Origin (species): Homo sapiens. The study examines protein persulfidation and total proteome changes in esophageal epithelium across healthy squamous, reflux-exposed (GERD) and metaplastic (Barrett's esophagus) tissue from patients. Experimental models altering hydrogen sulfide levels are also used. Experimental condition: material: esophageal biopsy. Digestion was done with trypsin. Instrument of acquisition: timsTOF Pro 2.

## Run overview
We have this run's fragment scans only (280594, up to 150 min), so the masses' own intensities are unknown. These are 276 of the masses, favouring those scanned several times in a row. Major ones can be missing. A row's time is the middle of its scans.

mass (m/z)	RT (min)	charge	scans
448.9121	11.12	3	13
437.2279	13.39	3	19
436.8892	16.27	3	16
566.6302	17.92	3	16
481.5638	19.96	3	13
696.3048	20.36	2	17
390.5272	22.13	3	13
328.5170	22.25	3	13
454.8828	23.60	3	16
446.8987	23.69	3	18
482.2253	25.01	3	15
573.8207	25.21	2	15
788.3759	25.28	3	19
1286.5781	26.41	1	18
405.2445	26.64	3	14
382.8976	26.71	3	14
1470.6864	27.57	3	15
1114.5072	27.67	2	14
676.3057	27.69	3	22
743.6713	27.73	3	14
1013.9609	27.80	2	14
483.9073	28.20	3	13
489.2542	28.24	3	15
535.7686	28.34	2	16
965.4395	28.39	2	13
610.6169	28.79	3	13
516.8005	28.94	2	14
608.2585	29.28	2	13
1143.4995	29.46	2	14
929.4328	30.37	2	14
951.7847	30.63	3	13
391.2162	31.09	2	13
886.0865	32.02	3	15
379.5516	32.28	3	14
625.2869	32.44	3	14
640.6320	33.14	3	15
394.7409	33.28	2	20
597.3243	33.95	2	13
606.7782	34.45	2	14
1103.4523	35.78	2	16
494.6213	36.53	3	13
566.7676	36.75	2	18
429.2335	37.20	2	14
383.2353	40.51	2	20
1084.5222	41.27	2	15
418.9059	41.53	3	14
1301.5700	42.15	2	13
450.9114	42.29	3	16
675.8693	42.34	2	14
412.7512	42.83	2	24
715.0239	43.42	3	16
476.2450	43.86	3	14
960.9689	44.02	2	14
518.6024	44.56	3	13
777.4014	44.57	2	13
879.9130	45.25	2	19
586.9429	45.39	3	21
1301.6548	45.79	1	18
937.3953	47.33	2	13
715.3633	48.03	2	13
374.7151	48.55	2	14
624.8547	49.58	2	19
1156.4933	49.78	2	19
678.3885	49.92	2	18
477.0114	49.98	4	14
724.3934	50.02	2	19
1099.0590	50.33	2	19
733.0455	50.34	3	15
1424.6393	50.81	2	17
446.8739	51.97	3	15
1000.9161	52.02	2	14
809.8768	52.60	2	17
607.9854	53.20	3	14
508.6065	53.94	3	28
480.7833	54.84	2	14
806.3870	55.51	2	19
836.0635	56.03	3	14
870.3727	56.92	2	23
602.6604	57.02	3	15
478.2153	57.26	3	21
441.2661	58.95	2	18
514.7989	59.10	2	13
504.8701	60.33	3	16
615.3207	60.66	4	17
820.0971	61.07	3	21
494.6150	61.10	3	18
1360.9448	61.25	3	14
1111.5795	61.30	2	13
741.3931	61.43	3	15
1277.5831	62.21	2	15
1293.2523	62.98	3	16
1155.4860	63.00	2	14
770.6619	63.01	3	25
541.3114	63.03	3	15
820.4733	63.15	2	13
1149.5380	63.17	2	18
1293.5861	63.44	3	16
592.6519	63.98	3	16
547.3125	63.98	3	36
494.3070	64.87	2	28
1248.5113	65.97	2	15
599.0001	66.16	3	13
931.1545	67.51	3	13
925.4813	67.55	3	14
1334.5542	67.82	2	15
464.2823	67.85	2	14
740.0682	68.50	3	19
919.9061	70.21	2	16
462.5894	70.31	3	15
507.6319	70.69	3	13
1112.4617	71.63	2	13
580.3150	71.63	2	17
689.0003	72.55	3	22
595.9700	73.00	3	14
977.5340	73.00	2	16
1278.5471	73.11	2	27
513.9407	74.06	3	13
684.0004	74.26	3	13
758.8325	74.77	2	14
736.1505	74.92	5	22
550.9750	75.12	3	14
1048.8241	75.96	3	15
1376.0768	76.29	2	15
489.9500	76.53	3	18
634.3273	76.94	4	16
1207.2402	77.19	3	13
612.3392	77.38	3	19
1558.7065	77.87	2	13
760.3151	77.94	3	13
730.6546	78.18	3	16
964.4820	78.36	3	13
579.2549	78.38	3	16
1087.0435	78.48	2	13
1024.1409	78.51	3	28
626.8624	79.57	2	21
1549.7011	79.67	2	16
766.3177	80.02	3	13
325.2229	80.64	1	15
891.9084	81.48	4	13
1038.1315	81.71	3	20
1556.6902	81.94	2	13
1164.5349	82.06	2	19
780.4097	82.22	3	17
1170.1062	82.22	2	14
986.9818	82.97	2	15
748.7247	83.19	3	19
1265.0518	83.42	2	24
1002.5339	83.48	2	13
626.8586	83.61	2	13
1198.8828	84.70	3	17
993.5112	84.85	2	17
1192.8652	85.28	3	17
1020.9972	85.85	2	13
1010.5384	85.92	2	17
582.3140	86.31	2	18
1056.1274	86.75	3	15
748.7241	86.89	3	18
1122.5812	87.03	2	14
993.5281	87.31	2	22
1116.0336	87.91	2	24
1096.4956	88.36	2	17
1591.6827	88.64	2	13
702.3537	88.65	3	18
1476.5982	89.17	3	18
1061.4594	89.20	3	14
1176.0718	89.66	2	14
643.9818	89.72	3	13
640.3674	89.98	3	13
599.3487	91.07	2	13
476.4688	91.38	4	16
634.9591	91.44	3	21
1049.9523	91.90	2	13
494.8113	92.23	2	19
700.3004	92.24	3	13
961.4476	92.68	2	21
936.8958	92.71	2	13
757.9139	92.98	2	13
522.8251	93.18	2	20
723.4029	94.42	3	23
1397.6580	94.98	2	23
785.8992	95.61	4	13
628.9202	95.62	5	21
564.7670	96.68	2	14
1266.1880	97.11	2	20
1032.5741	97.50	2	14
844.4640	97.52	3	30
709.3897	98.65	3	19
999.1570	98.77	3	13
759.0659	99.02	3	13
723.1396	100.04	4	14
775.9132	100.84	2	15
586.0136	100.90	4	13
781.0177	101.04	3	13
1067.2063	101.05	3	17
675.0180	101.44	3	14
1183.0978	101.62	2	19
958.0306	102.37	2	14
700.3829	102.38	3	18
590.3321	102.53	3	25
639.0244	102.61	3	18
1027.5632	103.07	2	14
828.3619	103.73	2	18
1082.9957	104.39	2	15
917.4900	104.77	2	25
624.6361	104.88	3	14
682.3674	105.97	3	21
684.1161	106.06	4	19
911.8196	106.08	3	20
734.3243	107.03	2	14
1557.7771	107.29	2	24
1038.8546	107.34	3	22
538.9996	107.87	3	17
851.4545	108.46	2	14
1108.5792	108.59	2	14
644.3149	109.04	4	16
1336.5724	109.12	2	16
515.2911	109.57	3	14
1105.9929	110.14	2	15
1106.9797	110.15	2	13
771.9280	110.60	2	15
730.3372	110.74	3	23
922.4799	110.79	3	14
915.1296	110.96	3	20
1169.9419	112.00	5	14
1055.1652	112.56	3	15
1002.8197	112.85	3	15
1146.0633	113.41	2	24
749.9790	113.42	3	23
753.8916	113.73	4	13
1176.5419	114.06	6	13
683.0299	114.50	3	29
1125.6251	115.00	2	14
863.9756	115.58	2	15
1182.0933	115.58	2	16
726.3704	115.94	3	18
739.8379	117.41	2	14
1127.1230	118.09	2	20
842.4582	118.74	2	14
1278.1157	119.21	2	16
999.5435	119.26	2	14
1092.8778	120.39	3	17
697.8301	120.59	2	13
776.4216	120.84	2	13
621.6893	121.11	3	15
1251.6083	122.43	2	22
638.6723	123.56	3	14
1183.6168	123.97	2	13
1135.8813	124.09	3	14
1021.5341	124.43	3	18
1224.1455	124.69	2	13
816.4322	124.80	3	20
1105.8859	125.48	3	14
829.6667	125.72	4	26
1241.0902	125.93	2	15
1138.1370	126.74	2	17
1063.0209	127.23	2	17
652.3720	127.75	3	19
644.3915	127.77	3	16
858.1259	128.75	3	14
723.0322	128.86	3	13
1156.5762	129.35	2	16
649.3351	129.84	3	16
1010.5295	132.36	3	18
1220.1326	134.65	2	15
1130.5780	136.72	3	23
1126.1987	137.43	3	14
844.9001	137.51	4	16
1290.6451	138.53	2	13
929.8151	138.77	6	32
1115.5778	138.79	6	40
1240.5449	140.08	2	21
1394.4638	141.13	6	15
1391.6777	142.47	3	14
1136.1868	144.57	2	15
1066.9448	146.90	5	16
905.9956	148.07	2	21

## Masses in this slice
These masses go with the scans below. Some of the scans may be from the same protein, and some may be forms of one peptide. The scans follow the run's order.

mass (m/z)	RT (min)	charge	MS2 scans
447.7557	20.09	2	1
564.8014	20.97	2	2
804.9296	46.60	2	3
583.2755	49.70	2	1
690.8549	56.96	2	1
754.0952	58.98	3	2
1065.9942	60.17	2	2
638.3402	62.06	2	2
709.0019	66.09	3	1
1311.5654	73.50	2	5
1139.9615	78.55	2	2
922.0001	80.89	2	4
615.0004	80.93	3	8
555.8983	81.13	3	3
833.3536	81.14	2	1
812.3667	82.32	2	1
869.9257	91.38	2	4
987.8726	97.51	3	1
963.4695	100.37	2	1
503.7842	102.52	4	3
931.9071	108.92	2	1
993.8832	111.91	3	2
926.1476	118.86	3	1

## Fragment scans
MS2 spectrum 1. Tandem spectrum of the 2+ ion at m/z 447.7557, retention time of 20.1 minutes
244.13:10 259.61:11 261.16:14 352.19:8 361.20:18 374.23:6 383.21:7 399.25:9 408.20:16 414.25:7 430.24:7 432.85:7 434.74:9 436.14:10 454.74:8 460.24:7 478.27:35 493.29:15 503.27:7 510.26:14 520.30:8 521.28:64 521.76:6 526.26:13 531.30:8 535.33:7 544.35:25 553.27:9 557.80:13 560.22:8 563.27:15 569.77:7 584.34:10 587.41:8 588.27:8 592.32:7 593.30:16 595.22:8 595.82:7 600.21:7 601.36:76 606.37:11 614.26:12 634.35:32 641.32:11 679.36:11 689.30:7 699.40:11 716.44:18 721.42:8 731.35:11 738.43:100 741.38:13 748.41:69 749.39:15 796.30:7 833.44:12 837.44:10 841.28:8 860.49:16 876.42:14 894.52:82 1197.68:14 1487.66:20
Annotation:
374.23	y3 +INK
544.35	y5 +GL
601.36	y6 +G
738.43	y7 +H
408.20	b5
521.28	b6 +L
634.35	b7 +I
748.41	b8 +N
244.13	y2-NH3
584.34	y6-NH3
361.20	y7-NH3 2+
503.27	b6-H2O
493.29	a6
606.37	a7
894.52	precursor
Matches: {"GVHGGLINK": "98%"}
Source protein: Profilin-1 (PFN1, P07737) (or a close relative)

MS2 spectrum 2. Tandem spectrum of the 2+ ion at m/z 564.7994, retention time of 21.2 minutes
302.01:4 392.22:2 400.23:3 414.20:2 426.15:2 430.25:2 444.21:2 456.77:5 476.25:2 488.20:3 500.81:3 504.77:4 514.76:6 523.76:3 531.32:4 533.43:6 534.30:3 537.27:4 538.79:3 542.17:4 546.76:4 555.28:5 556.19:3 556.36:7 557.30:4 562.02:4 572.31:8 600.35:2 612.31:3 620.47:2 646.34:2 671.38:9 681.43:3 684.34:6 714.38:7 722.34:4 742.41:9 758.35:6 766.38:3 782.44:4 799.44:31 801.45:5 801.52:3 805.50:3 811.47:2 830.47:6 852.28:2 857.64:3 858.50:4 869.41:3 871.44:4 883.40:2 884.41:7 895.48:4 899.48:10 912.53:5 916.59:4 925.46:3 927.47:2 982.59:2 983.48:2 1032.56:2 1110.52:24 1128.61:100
Annotation:
572.31	y5
671.38	y6 +V
742.41	y7 +A
799.44	y8 +G
400.23	y8 2+
912.53	y9 +L
456.77	y9 2+
557.30	b6
782.44	b8 +KP
555.28	y5-NH3
895.48	y9-NH3
1128.61	precursor
Matches: {"SELGAVKPDGR": "99%"}
Source protein: Xylosyltransferase 1 (XYLT1, Q86Y38)

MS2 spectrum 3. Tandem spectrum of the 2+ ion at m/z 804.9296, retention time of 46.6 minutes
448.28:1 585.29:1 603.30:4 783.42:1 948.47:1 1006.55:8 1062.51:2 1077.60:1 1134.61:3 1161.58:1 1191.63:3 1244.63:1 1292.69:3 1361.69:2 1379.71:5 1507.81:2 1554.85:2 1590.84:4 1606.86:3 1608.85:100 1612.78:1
Annotation:
448.28	y4
1006.55	y9
1077.60	y10 +A
1134.61	y11 +G
1191.63	y12 +G
1292.69	y13 +T
1379.71	y14 +S
1507.81	y15 +K
603.30	b7
948.47	b10 +PTF
1062.51	b11 +N
1161.58	b12 +V
1361.69	b14 +TV
585.29	b7-H2O
1244.63	b13-H2O
1608.85	precursor
Matches: {"TKSTGGAPTFNVTVTK": "99%"}
Source protein: Profilin-1 (PFN1, P07737)

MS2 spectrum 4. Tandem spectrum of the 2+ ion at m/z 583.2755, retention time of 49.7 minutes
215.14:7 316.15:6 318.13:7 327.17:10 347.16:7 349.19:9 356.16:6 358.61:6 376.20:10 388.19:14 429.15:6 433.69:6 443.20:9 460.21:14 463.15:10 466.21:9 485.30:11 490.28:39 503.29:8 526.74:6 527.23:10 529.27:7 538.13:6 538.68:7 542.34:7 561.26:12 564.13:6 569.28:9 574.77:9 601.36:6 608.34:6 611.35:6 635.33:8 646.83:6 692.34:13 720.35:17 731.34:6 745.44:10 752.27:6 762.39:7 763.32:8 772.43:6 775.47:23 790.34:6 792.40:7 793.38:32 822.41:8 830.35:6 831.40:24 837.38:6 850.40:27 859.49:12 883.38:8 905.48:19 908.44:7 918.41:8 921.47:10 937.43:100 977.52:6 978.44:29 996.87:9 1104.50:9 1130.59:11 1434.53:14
Annotation:
490.28	y4
692.34	y6 +SD
793.38	y7 +T
850.40	y8 +G
937.43	y9 +S
316.15	b3 +DIS
561.26	b6 +GTS
376.20	y3-NH3
388.19	y7-H2O 2+
460.21	y9-H2O 2+
574.77	precursor-NH3 2+
Matches: {"DISGTSDPFAR": "99%"}
Source protein: RasGAP-activating-like protein 1 (RASAL1, O95294)

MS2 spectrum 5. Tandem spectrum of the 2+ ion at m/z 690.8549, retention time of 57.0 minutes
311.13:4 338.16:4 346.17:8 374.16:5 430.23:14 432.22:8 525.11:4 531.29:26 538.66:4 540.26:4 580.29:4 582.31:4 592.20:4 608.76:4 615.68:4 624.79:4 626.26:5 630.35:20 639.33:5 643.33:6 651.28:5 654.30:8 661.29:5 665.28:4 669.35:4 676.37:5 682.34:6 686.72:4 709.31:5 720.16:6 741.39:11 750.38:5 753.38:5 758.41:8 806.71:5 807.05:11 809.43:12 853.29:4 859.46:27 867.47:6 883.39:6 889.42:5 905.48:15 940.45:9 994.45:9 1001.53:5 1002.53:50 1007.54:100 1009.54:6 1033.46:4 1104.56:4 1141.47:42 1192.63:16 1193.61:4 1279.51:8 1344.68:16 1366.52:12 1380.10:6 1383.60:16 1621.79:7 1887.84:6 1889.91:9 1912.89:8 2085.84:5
Annotation: none
Matches: not identified

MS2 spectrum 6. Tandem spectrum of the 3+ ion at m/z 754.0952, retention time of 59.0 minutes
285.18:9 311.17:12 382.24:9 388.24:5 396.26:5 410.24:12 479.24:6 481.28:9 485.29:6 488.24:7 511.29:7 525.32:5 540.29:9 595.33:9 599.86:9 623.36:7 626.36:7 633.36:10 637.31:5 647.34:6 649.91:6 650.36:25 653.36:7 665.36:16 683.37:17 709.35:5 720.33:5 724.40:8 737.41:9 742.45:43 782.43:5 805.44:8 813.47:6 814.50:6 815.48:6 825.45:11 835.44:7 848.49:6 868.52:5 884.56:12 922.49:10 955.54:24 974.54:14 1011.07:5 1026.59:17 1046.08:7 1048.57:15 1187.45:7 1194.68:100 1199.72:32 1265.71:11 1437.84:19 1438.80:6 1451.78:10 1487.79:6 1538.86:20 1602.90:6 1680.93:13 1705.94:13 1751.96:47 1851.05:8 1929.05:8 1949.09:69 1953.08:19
Annotation:
742.45	y7
813.47	y8 +A
955.54	y10 +AA
1026.59	y11 +A
1194.68	y13 +PA
1265.71	y14 +A
633.36	y14 2+
1538.86	y17 +TTA
805.44	y18 2+ +A
1680.93	y19 +A
1751.96	y20 +A
1851.05	y21 +V
974.54	y22 2+ +P
410.24	b5
1048.57	b13-H2O
311.17	int(AAAP)
511.29	int(PVAAAT)
Matches: {"VAAAPVAAATTAAPAAAAAPAKVEAK": "90%"}
Source protein: Large ribosomal subunit protein uL10 (RPLP0, P05388)

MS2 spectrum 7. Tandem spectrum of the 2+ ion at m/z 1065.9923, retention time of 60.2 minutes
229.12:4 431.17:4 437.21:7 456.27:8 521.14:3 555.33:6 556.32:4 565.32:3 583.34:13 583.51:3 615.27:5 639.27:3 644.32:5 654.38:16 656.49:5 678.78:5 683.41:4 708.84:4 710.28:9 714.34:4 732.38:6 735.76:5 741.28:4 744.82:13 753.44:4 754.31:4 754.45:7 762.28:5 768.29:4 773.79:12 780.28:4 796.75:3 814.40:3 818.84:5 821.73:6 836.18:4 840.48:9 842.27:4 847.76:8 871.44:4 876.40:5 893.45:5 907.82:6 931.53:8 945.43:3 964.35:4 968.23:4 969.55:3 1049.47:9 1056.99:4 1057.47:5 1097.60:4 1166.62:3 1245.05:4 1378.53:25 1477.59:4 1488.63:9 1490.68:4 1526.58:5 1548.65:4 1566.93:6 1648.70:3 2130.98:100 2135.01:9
Annotation:
1378.53	y11
1477.59	y12 +V
1548.65	y13 +A
583.34	b6
654.38	b7 +A
753.44	b8 +V
840.48	b9 +S
1097.60	b11 +QE
1056.99	precursor-H2O 2+
1057.47	precursor-NH3 2+
2130.98	precursor
Matches: {"ELAVAVAVSQENDEENEER": "85%"}
Source protein: Peptidylprolyl isomerase domain and WD repeat-containing protein 1 (PPWD1, Q96BP3)

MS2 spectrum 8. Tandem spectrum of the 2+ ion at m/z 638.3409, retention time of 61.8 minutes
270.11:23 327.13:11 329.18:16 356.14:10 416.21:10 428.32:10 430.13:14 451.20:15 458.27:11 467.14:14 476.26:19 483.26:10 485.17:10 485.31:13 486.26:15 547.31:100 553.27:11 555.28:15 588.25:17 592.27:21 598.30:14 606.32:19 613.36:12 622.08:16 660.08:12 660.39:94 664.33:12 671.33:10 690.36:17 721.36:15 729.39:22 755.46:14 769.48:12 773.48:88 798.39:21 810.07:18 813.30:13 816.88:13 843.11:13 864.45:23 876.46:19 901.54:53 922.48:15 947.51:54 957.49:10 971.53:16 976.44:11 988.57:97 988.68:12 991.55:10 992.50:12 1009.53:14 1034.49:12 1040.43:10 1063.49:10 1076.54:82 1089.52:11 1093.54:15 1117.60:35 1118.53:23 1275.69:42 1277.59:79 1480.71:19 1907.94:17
Annotation:
547.31	y5
660.39	y6 +L
773.48	y7 +I
901.54	y8 +Q
988.57	y9 +S
1117.60	y10 +E
729.39	b7
329.18	y3-H2O
755.46	y7-H2O
971.53	y9-NH3
270.11	b3-H2O
798.39	b8-H2O
Matches: {"ASESQILSIAEK": "99%"}
Source protein: Transport and Golgi organization protein 1 homolog (MIA3, Q5JRA6)

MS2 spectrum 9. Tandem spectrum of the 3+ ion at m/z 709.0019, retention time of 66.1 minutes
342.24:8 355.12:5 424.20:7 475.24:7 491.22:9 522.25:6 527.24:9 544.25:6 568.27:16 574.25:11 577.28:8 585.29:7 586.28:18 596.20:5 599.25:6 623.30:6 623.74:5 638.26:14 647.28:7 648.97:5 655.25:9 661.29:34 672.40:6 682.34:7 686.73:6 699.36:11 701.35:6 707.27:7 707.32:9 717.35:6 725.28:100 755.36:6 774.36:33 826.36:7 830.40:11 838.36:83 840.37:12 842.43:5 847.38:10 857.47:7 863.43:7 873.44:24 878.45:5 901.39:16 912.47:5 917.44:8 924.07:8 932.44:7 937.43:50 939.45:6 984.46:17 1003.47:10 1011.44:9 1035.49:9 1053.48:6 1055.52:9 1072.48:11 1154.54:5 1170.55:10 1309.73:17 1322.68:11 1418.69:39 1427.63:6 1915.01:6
Annotation:
491.22	y4
725.28	y6 +SM[Oxidation]
838.36	y7 +L
937.43	y8 +V
586.28	b5
699.36	b6 +I
574.25	y5-CH4SO
661.29	y6-CH4SO
707.27	y6-H2O
873.44	y8-CH4SO
568.27	b5-H2O
984.46	b9-H2O
1170.55	b11-H2O
Matches: {"ELQSQISDTSVVLSM[Oxidation]DNSR": "90%"}
Source protein: Keratin, type II cytoskeletal 8 (KRT8, P05787) (or a close relative)

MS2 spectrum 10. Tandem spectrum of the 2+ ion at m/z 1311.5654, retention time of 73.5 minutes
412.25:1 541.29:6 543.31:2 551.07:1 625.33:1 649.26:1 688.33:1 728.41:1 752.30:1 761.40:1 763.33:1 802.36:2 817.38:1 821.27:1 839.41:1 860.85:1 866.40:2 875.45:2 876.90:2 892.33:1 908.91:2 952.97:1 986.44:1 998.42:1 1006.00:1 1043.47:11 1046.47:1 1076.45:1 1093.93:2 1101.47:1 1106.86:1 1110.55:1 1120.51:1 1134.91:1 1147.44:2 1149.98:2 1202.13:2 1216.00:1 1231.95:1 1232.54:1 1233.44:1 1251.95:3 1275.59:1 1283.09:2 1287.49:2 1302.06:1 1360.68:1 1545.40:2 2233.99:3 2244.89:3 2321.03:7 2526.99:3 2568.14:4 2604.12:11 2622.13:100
Annotation:
541.29	y5
688.33	y6 +M[Oxidation]
817.38	y7 +E
1043.47	y9 +PE
752.30	y13 2+
543.31	b6
761.40	b8 +AF
875.45	b9 +N
2622.13	precursor
Matches: {"TLSVAAAFNEDEDSEPEEM[Oxidation]PPEAK": "90%"}
Source protein: PEST proteolytic signal-containing nuclear protein (PCNP, Q8WW12)

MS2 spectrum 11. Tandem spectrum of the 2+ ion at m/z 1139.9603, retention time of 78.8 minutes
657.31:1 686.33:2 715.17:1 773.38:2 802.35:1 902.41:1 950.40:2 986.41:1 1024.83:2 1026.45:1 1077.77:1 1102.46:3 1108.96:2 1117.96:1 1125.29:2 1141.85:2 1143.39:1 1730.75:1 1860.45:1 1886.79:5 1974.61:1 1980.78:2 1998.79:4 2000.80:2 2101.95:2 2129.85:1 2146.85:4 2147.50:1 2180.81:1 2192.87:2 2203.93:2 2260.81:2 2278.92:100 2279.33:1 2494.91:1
Annotation:
802.35	y7
686.33	b6
773.38	b7 +S
902.41	b8 +E
1998.79	b18
1980.78	b18-H2O
2278.92	precursor
Matches: {"VEAKEESEESDEDM[Oxidation]GFGLFD": "90%"}
Source protein: Large ribosomal subunit protein uL10 (RPLP0, P05388) (or a close relative)

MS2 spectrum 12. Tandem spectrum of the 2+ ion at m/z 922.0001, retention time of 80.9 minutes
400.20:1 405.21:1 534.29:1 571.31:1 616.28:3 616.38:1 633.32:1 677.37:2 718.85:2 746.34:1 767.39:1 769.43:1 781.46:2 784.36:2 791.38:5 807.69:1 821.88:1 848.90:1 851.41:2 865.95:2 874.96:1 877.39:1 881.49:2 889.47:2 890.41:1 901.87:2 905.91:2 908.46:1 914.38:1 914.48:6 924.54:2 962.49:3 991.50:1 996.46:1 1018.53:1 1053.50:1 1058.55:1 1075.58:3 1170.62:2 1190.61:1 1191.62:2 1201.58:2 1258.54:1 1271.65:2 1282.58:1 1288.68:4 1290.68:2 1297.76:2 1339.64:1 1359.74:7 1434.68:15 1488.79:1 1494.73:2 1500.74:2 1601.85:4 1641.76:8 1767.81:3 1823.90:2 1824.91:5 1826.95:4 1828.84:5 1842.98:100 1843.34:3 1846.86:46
Annotation:
962.49	y8
1075.58	y9 +I
1288.68	y11 +VN
1359.74	y12 +A
1488.79	y13 +E
1601.85	y14 +L
1058.55	y9-NH3
1271.65	y11-NH3
Matches: {"LQLEAVNITDLSENRK": "90%"}
Source protein: Interleukin-1 receptor antagonist protein (IL1RN, P18510)

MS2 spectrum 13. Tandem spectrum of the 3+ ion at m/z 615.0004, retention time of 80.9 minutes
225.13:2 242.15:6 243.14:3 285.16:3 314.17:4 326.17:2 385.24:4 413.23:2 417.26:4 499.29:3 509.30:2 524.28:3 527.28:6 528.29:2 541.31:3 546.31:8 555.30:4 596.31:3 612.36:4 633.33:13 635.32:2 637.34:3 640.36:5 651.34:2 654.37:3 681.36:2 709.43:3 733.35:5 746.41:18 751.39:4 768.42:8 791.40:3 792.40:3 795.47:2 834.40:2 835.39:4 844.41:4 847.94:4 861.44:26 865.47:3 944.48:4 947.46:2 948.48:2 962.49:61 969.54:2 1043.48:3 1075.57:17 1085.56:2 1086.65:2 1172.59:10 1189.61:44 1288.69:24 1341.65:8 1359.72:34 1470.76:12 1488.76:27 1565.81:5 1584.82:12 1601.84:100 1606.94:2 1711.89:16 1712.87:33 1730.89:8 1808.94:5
Same neutral mass as scan 12, in a different charge state and at about the same time. Recurring here: that scan's y8, y9, y11, y12, y13 and y14.
Annotation:
417.26	y3 +NRK
546.31	y4 +E
633.33	y5 +S
746.41	y6 +L
861.44	y7 +D
962.49	y8 +T
1075.57	y9 +I
1189.61	y10 +N
1288.69	y11 +V
1359.72	y12 +A
1488.76	y13 +E
1601.84	y14 +L
865.47	y15 2+ +Q
242.15	b2 +LQ
555.30	b5 +LEA
654.37	b6 +V
768.42	b7 +N
528.29	y4-H2O
844.41	y7-NH3
944.48	y8-H2O
1172.59	y10-NH3
1470.76	y13-H2O
1584.82	y14-NH3
1711.89	y15-H2O
1712.87	y15-NH3
637.34	b6-NH3
751.39	b7-NH3
285.16	int(AVN)
314.17	int(LEA)
Matches: {"LQLEAVNITDLSENRK": "99%"}
Source protein: Interleukin-1 receptor antagonist protein (IL1RN, P18510)

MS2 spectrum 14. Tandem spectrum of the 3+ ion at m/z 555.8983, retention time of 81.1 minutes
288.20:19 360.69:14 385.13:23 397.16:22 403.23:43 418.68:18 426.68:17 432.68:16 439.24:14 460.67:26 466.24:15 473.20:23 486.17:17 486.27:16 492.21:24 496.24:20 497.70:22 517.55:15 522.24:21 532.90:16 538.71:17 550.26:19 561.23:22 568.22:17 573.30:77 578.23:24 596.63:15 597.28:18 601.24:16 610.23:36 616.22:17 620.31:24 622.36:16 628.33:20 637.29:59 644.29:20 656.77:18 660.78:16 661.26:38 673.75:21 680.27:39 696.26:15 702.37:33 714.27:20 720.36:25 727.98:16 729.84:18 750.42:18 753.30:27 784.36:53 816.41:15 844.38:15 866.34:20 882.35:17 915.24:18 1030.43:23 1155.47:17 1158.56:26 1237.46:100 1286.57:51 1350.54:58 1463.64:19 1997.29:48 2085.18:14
Annotation:
288.20	y2 +LR
403.23	y3 +D
550.26	y4 +M[Oxidation]
637.29	y5 +S
784.36	y6 +F
497.70	y8 2+ +GE[Cation:Al]
1237.46	y10 +QD
1350.54	y11 +L
1463.64	y12 +L
882.35	b8
573.30	y5-CH4SO
720.36	y6-CH4SO
460.67	y7-NH3 2+
610.23	y10-H2O 2+
Matches: {"DSLLQDGEFSM[Oxidation]DLR + an aluminium ion in place of three protons (+23.958 Da) (site open)": "90%"}
Source protein: Profilin-1 (PFN1, P07737)

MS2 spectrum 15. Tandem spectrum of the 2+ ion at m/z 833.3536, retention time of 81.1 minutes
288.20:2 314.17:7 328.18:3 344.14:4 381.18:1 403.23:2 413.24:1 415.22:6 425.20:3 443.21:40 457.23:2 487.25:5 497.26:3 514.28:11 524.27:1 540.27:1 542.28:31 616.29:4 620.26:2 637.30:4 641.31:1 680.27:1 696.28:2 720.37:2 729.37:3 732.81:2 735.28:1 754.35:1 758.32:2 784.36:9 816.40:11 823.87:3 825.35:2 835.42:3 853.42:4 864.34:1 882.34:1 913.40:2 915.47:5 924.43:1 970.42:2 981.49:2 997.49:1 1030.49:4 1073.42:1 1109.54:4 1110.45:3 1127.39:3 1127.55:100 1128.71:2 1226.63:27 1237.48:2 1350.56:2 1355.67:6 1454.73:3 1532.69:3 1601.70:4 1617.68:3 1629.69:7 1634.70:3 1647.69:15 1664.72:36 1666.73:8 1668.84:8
Annotation:
288.20	y2 +LR
403.23	y3 +D
637.30	y5 +SM[Oxidation]
784.36	y6 +F
913.40	y7 +E
970.42	y8 +G
1237.48	y10 +QD[Cation:Al]
1350.56	y11 +L
696.28	b6
882.34	b8 +GE
620.26	y5-NH3
720.37	y6-CH4SO
1532.69	y13-H2O
540.27	b5-NH3
735.28	b7-H2O
864.34	b8-H2O
Matches: {"DSLLQDGEFSM[Oxidation]DLR with an aluminium ion in place of three protons (+23.958 Da); the site is not settled": "40%"}
Source protein: Profilin-1 (PFN1, P07737), if the peptide is right

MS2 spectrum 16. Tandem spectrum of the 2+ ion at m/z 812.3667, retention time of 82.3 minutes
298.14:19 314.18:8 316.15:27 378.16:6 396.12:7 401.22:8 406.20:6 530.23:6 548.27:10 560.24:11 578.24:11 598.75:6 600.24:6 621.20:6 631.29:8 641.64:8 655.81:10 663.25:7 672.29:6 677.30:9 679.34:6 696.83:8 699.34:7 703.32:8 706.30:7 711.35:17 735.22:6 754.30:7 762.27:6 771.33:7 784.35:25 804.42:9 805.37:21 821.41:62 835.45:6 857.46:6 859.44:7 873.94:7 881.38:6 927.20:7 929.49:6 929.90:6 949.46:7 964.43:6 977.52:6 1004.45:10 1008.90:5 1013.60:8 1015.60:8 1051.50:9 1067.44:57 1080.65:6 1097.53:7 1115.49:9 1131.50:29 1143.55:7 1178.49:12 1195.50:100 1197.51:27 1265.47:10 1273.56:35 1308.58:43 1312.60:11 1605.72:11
Annotation:
784.35	y6
1067.44	y9 +D[Dehydrated]GE
1195.50	y10 +Q
1308.58	y11 +L
316.15	b3 +DSL
1131.50	y10-CH4SO
1178.49	y10-NH3
298.14	b3-H2O
Matches: {"DSLLQD[Dehydrated]GEFSM[Oxidation]DLR": "20%", "DSLLQDGE[Dehydrated]FSM[Oxidation]DLR": "15%"}
Positional isomers that this scan does not fully resolve.
Source protein: Profilin-1 (PFN1, P07737), if the peptide is right

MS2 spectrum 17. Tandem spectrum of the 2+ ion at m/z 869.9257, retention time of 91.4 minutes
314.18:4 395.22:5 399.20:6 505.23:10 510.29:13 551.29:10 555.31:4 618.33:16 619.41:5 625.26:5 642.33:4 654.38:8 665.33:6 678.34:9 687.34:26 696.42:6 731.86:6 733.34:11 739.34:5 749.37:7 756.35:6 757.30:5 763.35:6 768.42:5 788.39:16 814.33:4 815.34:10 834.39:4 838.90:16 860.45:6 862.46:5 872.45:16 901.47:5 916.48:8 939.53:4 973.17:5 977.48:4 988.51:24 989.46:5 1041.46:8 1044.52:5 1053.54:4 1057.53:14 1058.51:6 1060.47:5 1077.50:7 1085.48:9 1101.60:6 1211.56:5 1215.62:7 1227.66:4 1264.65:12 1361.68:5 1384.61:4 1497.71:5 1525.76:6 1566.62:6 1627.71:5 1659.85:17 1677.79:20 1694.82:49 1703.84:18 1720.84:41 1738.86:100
Annotation:
505.23	y4
618.33	y5 +L
757.30	y6 +D[Cation:Al]
1085.48	y9 +NIT
1384.61	y12 +EAV
1497.71	y13 +L
749.37	y13 2+
555.31	b5
654.38	b6 +V
768.42	b7 +N
Matches: {"LQLEAVNITDLSENR, carrying an aluminium ion in place of three protons (+23.958 Da) at an undetermined site": "40%"}
Source protein: Interleukin-1 receptor antagonist protein (IL1RN, P18510), if the peptide is right

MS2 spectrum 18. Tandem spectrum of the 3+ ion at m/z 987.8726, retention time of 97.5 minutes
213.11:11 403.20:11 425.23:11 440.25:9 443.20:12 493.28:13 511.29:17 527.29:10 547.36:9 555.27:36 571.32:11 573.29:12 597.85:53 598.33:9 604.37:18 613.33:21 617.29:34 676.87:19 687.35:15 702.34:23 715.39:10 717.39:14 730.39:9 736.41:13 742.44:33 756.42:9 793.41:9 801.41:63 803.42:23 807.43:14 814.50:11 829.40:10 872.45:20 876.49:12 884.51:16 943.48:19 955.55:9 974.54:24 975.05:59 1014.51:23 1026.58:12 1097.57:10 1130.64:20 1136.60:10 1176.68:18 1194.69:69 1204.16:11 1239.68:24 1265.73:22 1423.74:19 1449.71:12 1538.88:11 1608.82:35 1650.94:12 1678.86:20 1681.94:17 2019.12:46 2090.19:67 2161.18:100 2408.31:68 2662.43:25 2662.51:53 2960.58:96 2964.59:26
Compared with scan 6, the neutral mass is about 701.33 Da heavier. The peaks in common include that scan's y7, y10, y11, y13, y14, y17 and y22 2+.
Annotation:
742.44	y7
884.51	y9 +AA
955.55	y10 +A
1026.58	y11 +A
1194.69	y13 +PA
597.85	y13 2+
1265.73	y14 +A
1538.88	y17 +TTA
876.49	y20 2+ +AAA
974.54	y22 2+ +PV
2019.12	y23 +A
2090.19	y24 +A
2161.18	y25 +A
1130.64	y26 2+ +V
1204.16	y27 2+ +F
1239.68	y28 2+ +A
2662.43	y30 +PS
555.27	b6
702.34	b7 +F
801.41	b8 +V
872.45	b9 +A
943.48	b10 +A
1014.51	b11 +A
1423.74	b16
1176.68	y13-H2O
1678.86	b19-H2O
403.20	int(PSAF)
Matches: {"LADPSAFVAAAPVAAATTAAPAAAAAPAKVEAK": "99%"}
Source protein: Large ribosomal subunit protein uL10 (RPLP0, P05388)

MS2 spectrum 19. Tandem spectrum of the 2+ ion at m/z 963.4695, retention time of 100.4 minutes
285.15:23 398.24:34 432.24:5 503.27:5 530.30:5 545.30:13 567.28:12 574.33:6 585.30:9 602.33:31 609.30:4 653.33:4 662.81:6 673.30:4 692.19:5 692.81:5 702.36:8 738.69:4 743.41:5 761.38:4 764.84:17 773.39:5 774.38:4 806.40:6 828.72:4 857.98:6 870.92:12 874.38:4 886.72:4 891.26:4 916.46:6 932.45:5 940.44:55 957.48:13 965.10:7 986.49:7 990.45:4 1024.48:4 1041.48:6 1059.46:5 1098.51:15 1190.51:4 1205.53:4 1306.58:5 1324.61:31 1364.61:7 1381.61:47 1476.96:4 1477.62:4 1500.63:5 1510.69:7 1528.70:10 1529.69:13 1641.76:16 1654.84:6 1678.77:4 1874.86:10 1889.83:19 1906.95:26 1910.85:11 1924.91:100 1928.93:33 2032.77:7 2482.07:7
Annotation:
567.28	y5
940.44	y8 +PFE
1041.48	y9 +T
1098.51	y10 +G
1324.61	y12 +PE
662.81	y12 2+
1381.61	y13 +G
1528.70	y14 +F
764.84	y14 2+
1641.76	y15 +I
870.92	y16 2+ +V
285.15	b3 +NAV
398.24	b4 +I
545.30	b5 +F
602.33	b6 +G
986.49	b10
1024.48	y9-NH3
1306.58	y12-H2O
1364.61	y13-NH3
1510.69	y14-H2O
585.30	b6-NH3
574.33	a6
1529.69	y14 M+1
Matches: {"NAVIFGPEGTPFEDGTFK": "99%"}
Source protein: Ubiquitin-conjugating enzyme E2 A (UBE2A, P49459) (or a close relative)

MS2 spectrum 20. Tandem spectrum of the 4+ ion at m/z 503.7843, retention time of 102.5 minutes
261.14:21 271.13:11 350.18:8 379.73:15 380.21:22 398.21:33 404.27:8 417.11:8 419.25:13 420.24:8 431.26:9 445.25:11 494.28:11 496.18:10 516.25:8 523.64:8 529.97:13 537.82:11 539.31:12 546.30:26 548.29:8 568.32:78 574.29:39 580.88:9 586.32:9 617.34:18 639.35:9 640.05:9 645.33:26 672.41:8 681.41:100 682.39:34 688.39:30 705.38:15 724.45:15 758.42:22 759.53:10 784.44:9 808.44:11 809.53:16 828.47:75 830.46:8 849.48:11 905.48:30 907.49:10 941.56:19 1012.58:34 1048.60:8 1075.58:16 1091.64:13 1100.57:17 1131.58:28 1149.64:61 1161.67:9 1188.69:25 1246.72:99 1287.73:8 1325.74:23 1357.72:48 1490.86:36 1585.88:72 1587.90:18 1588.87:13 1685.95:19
Annotation:
398.21	y4
568.32	y6 +GI
681.41	y7 +L
828.47	y8 +F
941.56	y9 +L
1012.58	y10 +A
1149.64	y11 +H
1246.72	y12 +P
1585.88	y15 +PIE
494.28	y5-NH3
1357.72	y13-H2O
784.44	y15-H2O 2+
431.26	int(LFLG)
574.29	int(PIEPH)
645.33	int(PIEPHA)
Matches: {"IDVVPIEPHALFLGIHGGK": "99%"}
Source protein: Interleukin-1 receptor antagonist protein (IL1RN, P18510)

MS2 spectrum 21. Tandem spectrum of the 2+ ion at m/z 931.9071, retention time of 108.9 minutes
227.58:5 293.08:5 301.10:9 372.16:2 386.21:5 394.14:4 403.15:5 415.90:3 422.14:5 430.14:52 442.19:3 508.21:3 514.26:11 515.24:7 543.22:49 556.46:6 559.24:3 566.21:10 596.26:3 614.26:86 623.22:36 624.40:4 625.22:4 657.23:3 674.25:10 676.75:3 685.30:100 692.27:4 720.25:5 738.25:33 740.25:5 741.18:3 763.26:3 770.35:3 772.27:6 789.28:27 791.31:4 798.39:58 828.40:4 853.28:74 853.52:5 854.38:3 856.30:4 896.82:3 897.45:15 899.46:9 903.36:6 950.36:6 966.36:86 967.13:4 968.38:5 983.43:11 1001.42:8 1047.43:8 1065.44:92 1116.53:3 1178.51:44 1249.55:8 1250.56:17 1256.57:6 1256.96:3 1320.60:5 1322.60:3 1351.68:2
Annotation:
1320.60	y12
543.22	b6
614.26	b7 +A
685.30	b8 +A
Matches: {"[Acetyl]-SGNGNAAATAEENSPKM[Oxidation]R": "60%"}
Source protein: Porphobilinogen deaminase (HMBS, P08397), if the peptide is right

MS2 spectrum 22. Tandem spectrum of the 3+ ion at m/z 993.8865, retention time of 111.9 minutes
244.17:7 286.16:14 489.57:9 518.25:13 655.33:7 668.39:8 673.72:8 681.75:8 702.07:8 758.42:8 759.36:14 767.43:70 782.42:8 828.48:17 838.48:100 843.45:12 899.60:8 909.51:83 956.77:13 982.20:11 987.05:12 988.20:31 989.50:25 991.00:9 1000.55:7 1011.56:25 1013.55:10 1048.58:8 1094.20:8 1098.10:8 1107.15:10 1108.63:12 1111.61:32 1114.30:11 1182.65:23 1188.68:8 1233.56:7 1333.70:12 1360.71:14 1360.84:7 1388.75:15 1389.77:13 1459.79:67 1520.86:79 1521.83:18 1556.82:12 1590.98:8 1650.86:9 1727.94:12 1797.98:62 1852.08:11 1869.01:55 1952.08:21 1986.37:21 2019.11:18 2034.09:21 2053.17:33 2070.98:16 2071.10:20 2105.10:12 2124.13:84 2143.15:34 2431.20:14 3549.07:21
Annotation:
767.43	y9
838.48	y10 +A
909.51	y11 +A
1111.61	y13 +TT
1182.65	y14 +A
1520.86	y18
1000.55	b10
1388.75	b14
1459.79	b15 +A
1556.82	b16 +P
1797.98	b19 +VAA
1869.01	b20 +A
2071.10	b22 +TT
2034.09	y24-NH3
1952.08	b21-H2O
2124.13	b23-H2O
1098.10	b24-H2O 2+
988.20	precursor-NH3 3+
Matches: {"VKAFLADPSAFVAAAPVAAATTAAPAAAAAPAK": "90%"}
Source protein: Large ribosomal subunit protein uL10 (RPLP0, P05388)

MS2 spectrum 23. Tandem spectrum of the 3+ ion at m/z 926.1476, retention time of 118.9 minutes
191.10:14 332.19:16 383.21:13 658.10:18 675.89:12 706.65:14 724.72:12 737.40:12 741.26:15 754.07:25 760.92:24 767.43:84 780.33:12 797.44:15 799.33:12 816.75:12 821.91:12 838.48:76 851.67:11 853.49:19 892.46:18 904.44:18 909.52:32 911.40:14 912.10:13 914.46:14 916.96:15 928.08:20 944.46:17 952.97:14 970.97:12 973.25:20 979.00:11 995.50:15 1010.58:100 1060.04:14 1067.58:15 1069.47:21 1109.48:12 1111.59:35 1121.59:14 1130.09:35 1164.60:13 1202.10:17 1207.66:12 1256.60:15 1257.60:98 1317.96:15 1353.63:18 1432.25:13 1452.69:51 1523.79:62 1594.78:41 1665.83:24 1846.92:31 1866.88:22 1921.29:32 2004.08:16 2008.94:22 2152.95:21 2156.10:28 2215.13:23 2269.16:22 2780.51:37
Annotation: none
Matches: no peptide assigned

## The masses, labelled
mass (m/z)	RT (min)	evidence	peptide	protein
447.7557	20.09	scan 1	GVHGGLINK	PFN1 (or a close relative)
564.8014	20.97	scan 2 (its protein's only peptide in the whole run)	SELGAVKPDGR	XYLT1 (rests on one peptide)
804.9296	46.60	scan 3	TKSTGGAPTFNVTVTK	PFN1
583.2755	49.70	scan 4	DISGTSDPFAR	RASAL1
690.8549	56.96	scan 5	not assigned	-
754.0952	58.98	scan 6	VAAAPVAAATTAAPAAAAAPAKVEAK	RPLP0
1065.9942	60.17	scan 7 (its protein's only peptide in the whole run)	ELAVAVAVSQENDEENEER	PPWD1 (rests on one peptide)
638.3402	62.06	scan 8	ASESQILSIAEK	MIA3
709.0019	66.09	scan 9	ELQSQISDTSVVLSM[Oxidation]DNSR	KRT8 (or a close relative)
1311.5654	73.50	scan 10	TLSVAAAFNEDEDSEPEEM[Oxidation]PPEAK	PCNP
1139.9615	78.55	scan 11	VEAKEESEESDEDM[Oxidation]GFGLFD	RPLP0 (or a close relative)
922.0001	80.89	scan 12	LQLEAVNITDLSENRK	IL1RN
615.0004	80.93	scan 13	LQLEAVNITDLSENRK	IL1RN
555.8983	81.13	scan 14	DSLLQDGEFSM[Oxidation]DLR plus an aluminium ion in place of three protons (+23.958 Da), site not determined	PFN1
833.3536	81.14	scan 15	DSLLQDGEFSM[Oxidation]DLR + an aluminium ion in place of three protons (+23.958 Da) (site open) (only a guess)	PFN1, if the peptide is right
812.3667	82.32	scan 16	DSLLQD[Dehydrated]GEFSM[Oxidation]DLR (only a guess)	PFN1, if the peptide is right
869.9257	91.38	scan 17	LQLEAVNITDLSENR + an aluminium ion in place of three protons (+23.958 Da) (site open) (only a guess)	IL1RN, if the peptide is right
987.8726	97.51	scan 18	LADPSAFVAAAPVAAATTAAPAAAAAPAKVEAK	RPLP0
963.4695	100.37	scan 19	NAVIFGPEGTPFEDGTFK	UBE2A (or a close relative)
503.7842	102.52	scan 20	IDVVPIEPHALFLGIHGGK	IL1RN
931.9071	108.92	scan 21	[Acetyl]-SGNGNAAATAEENSPKM[Oxidation]R (uncertain)	HMBS, if the peptide is right
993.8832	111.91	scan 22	VKAFLADPSAFVAAAPVAAATTAAPAAAAAPAK	RPLP0
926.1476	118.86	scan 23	not assigned	-

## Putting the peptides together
- Scans 1, 3 and 14: 3 peptides of Profilin-1 (PFN1, P07737). These scans cover residues 76-105 and 118-126 of its 140 residues. 1 of the peptides could also come from a close relative. Scans 15 and 16 may belong here too.
- Scans 6, 11, 18 and 22: 4 peptides of Large ribosomal subunit protein uL10 (RPLP0, P05388). These scans cover residues 265-317 of its 317 residues. 1 of the peptides could also come from a close relative.
- Scans 12, 13 and 20: 2 peptides of Interleukin-1 receptor antagonist protein (IL1RN, P18510). These scans cover residues 71-89 and 103-118 of its 177 residues. Scan 17 may belong here too.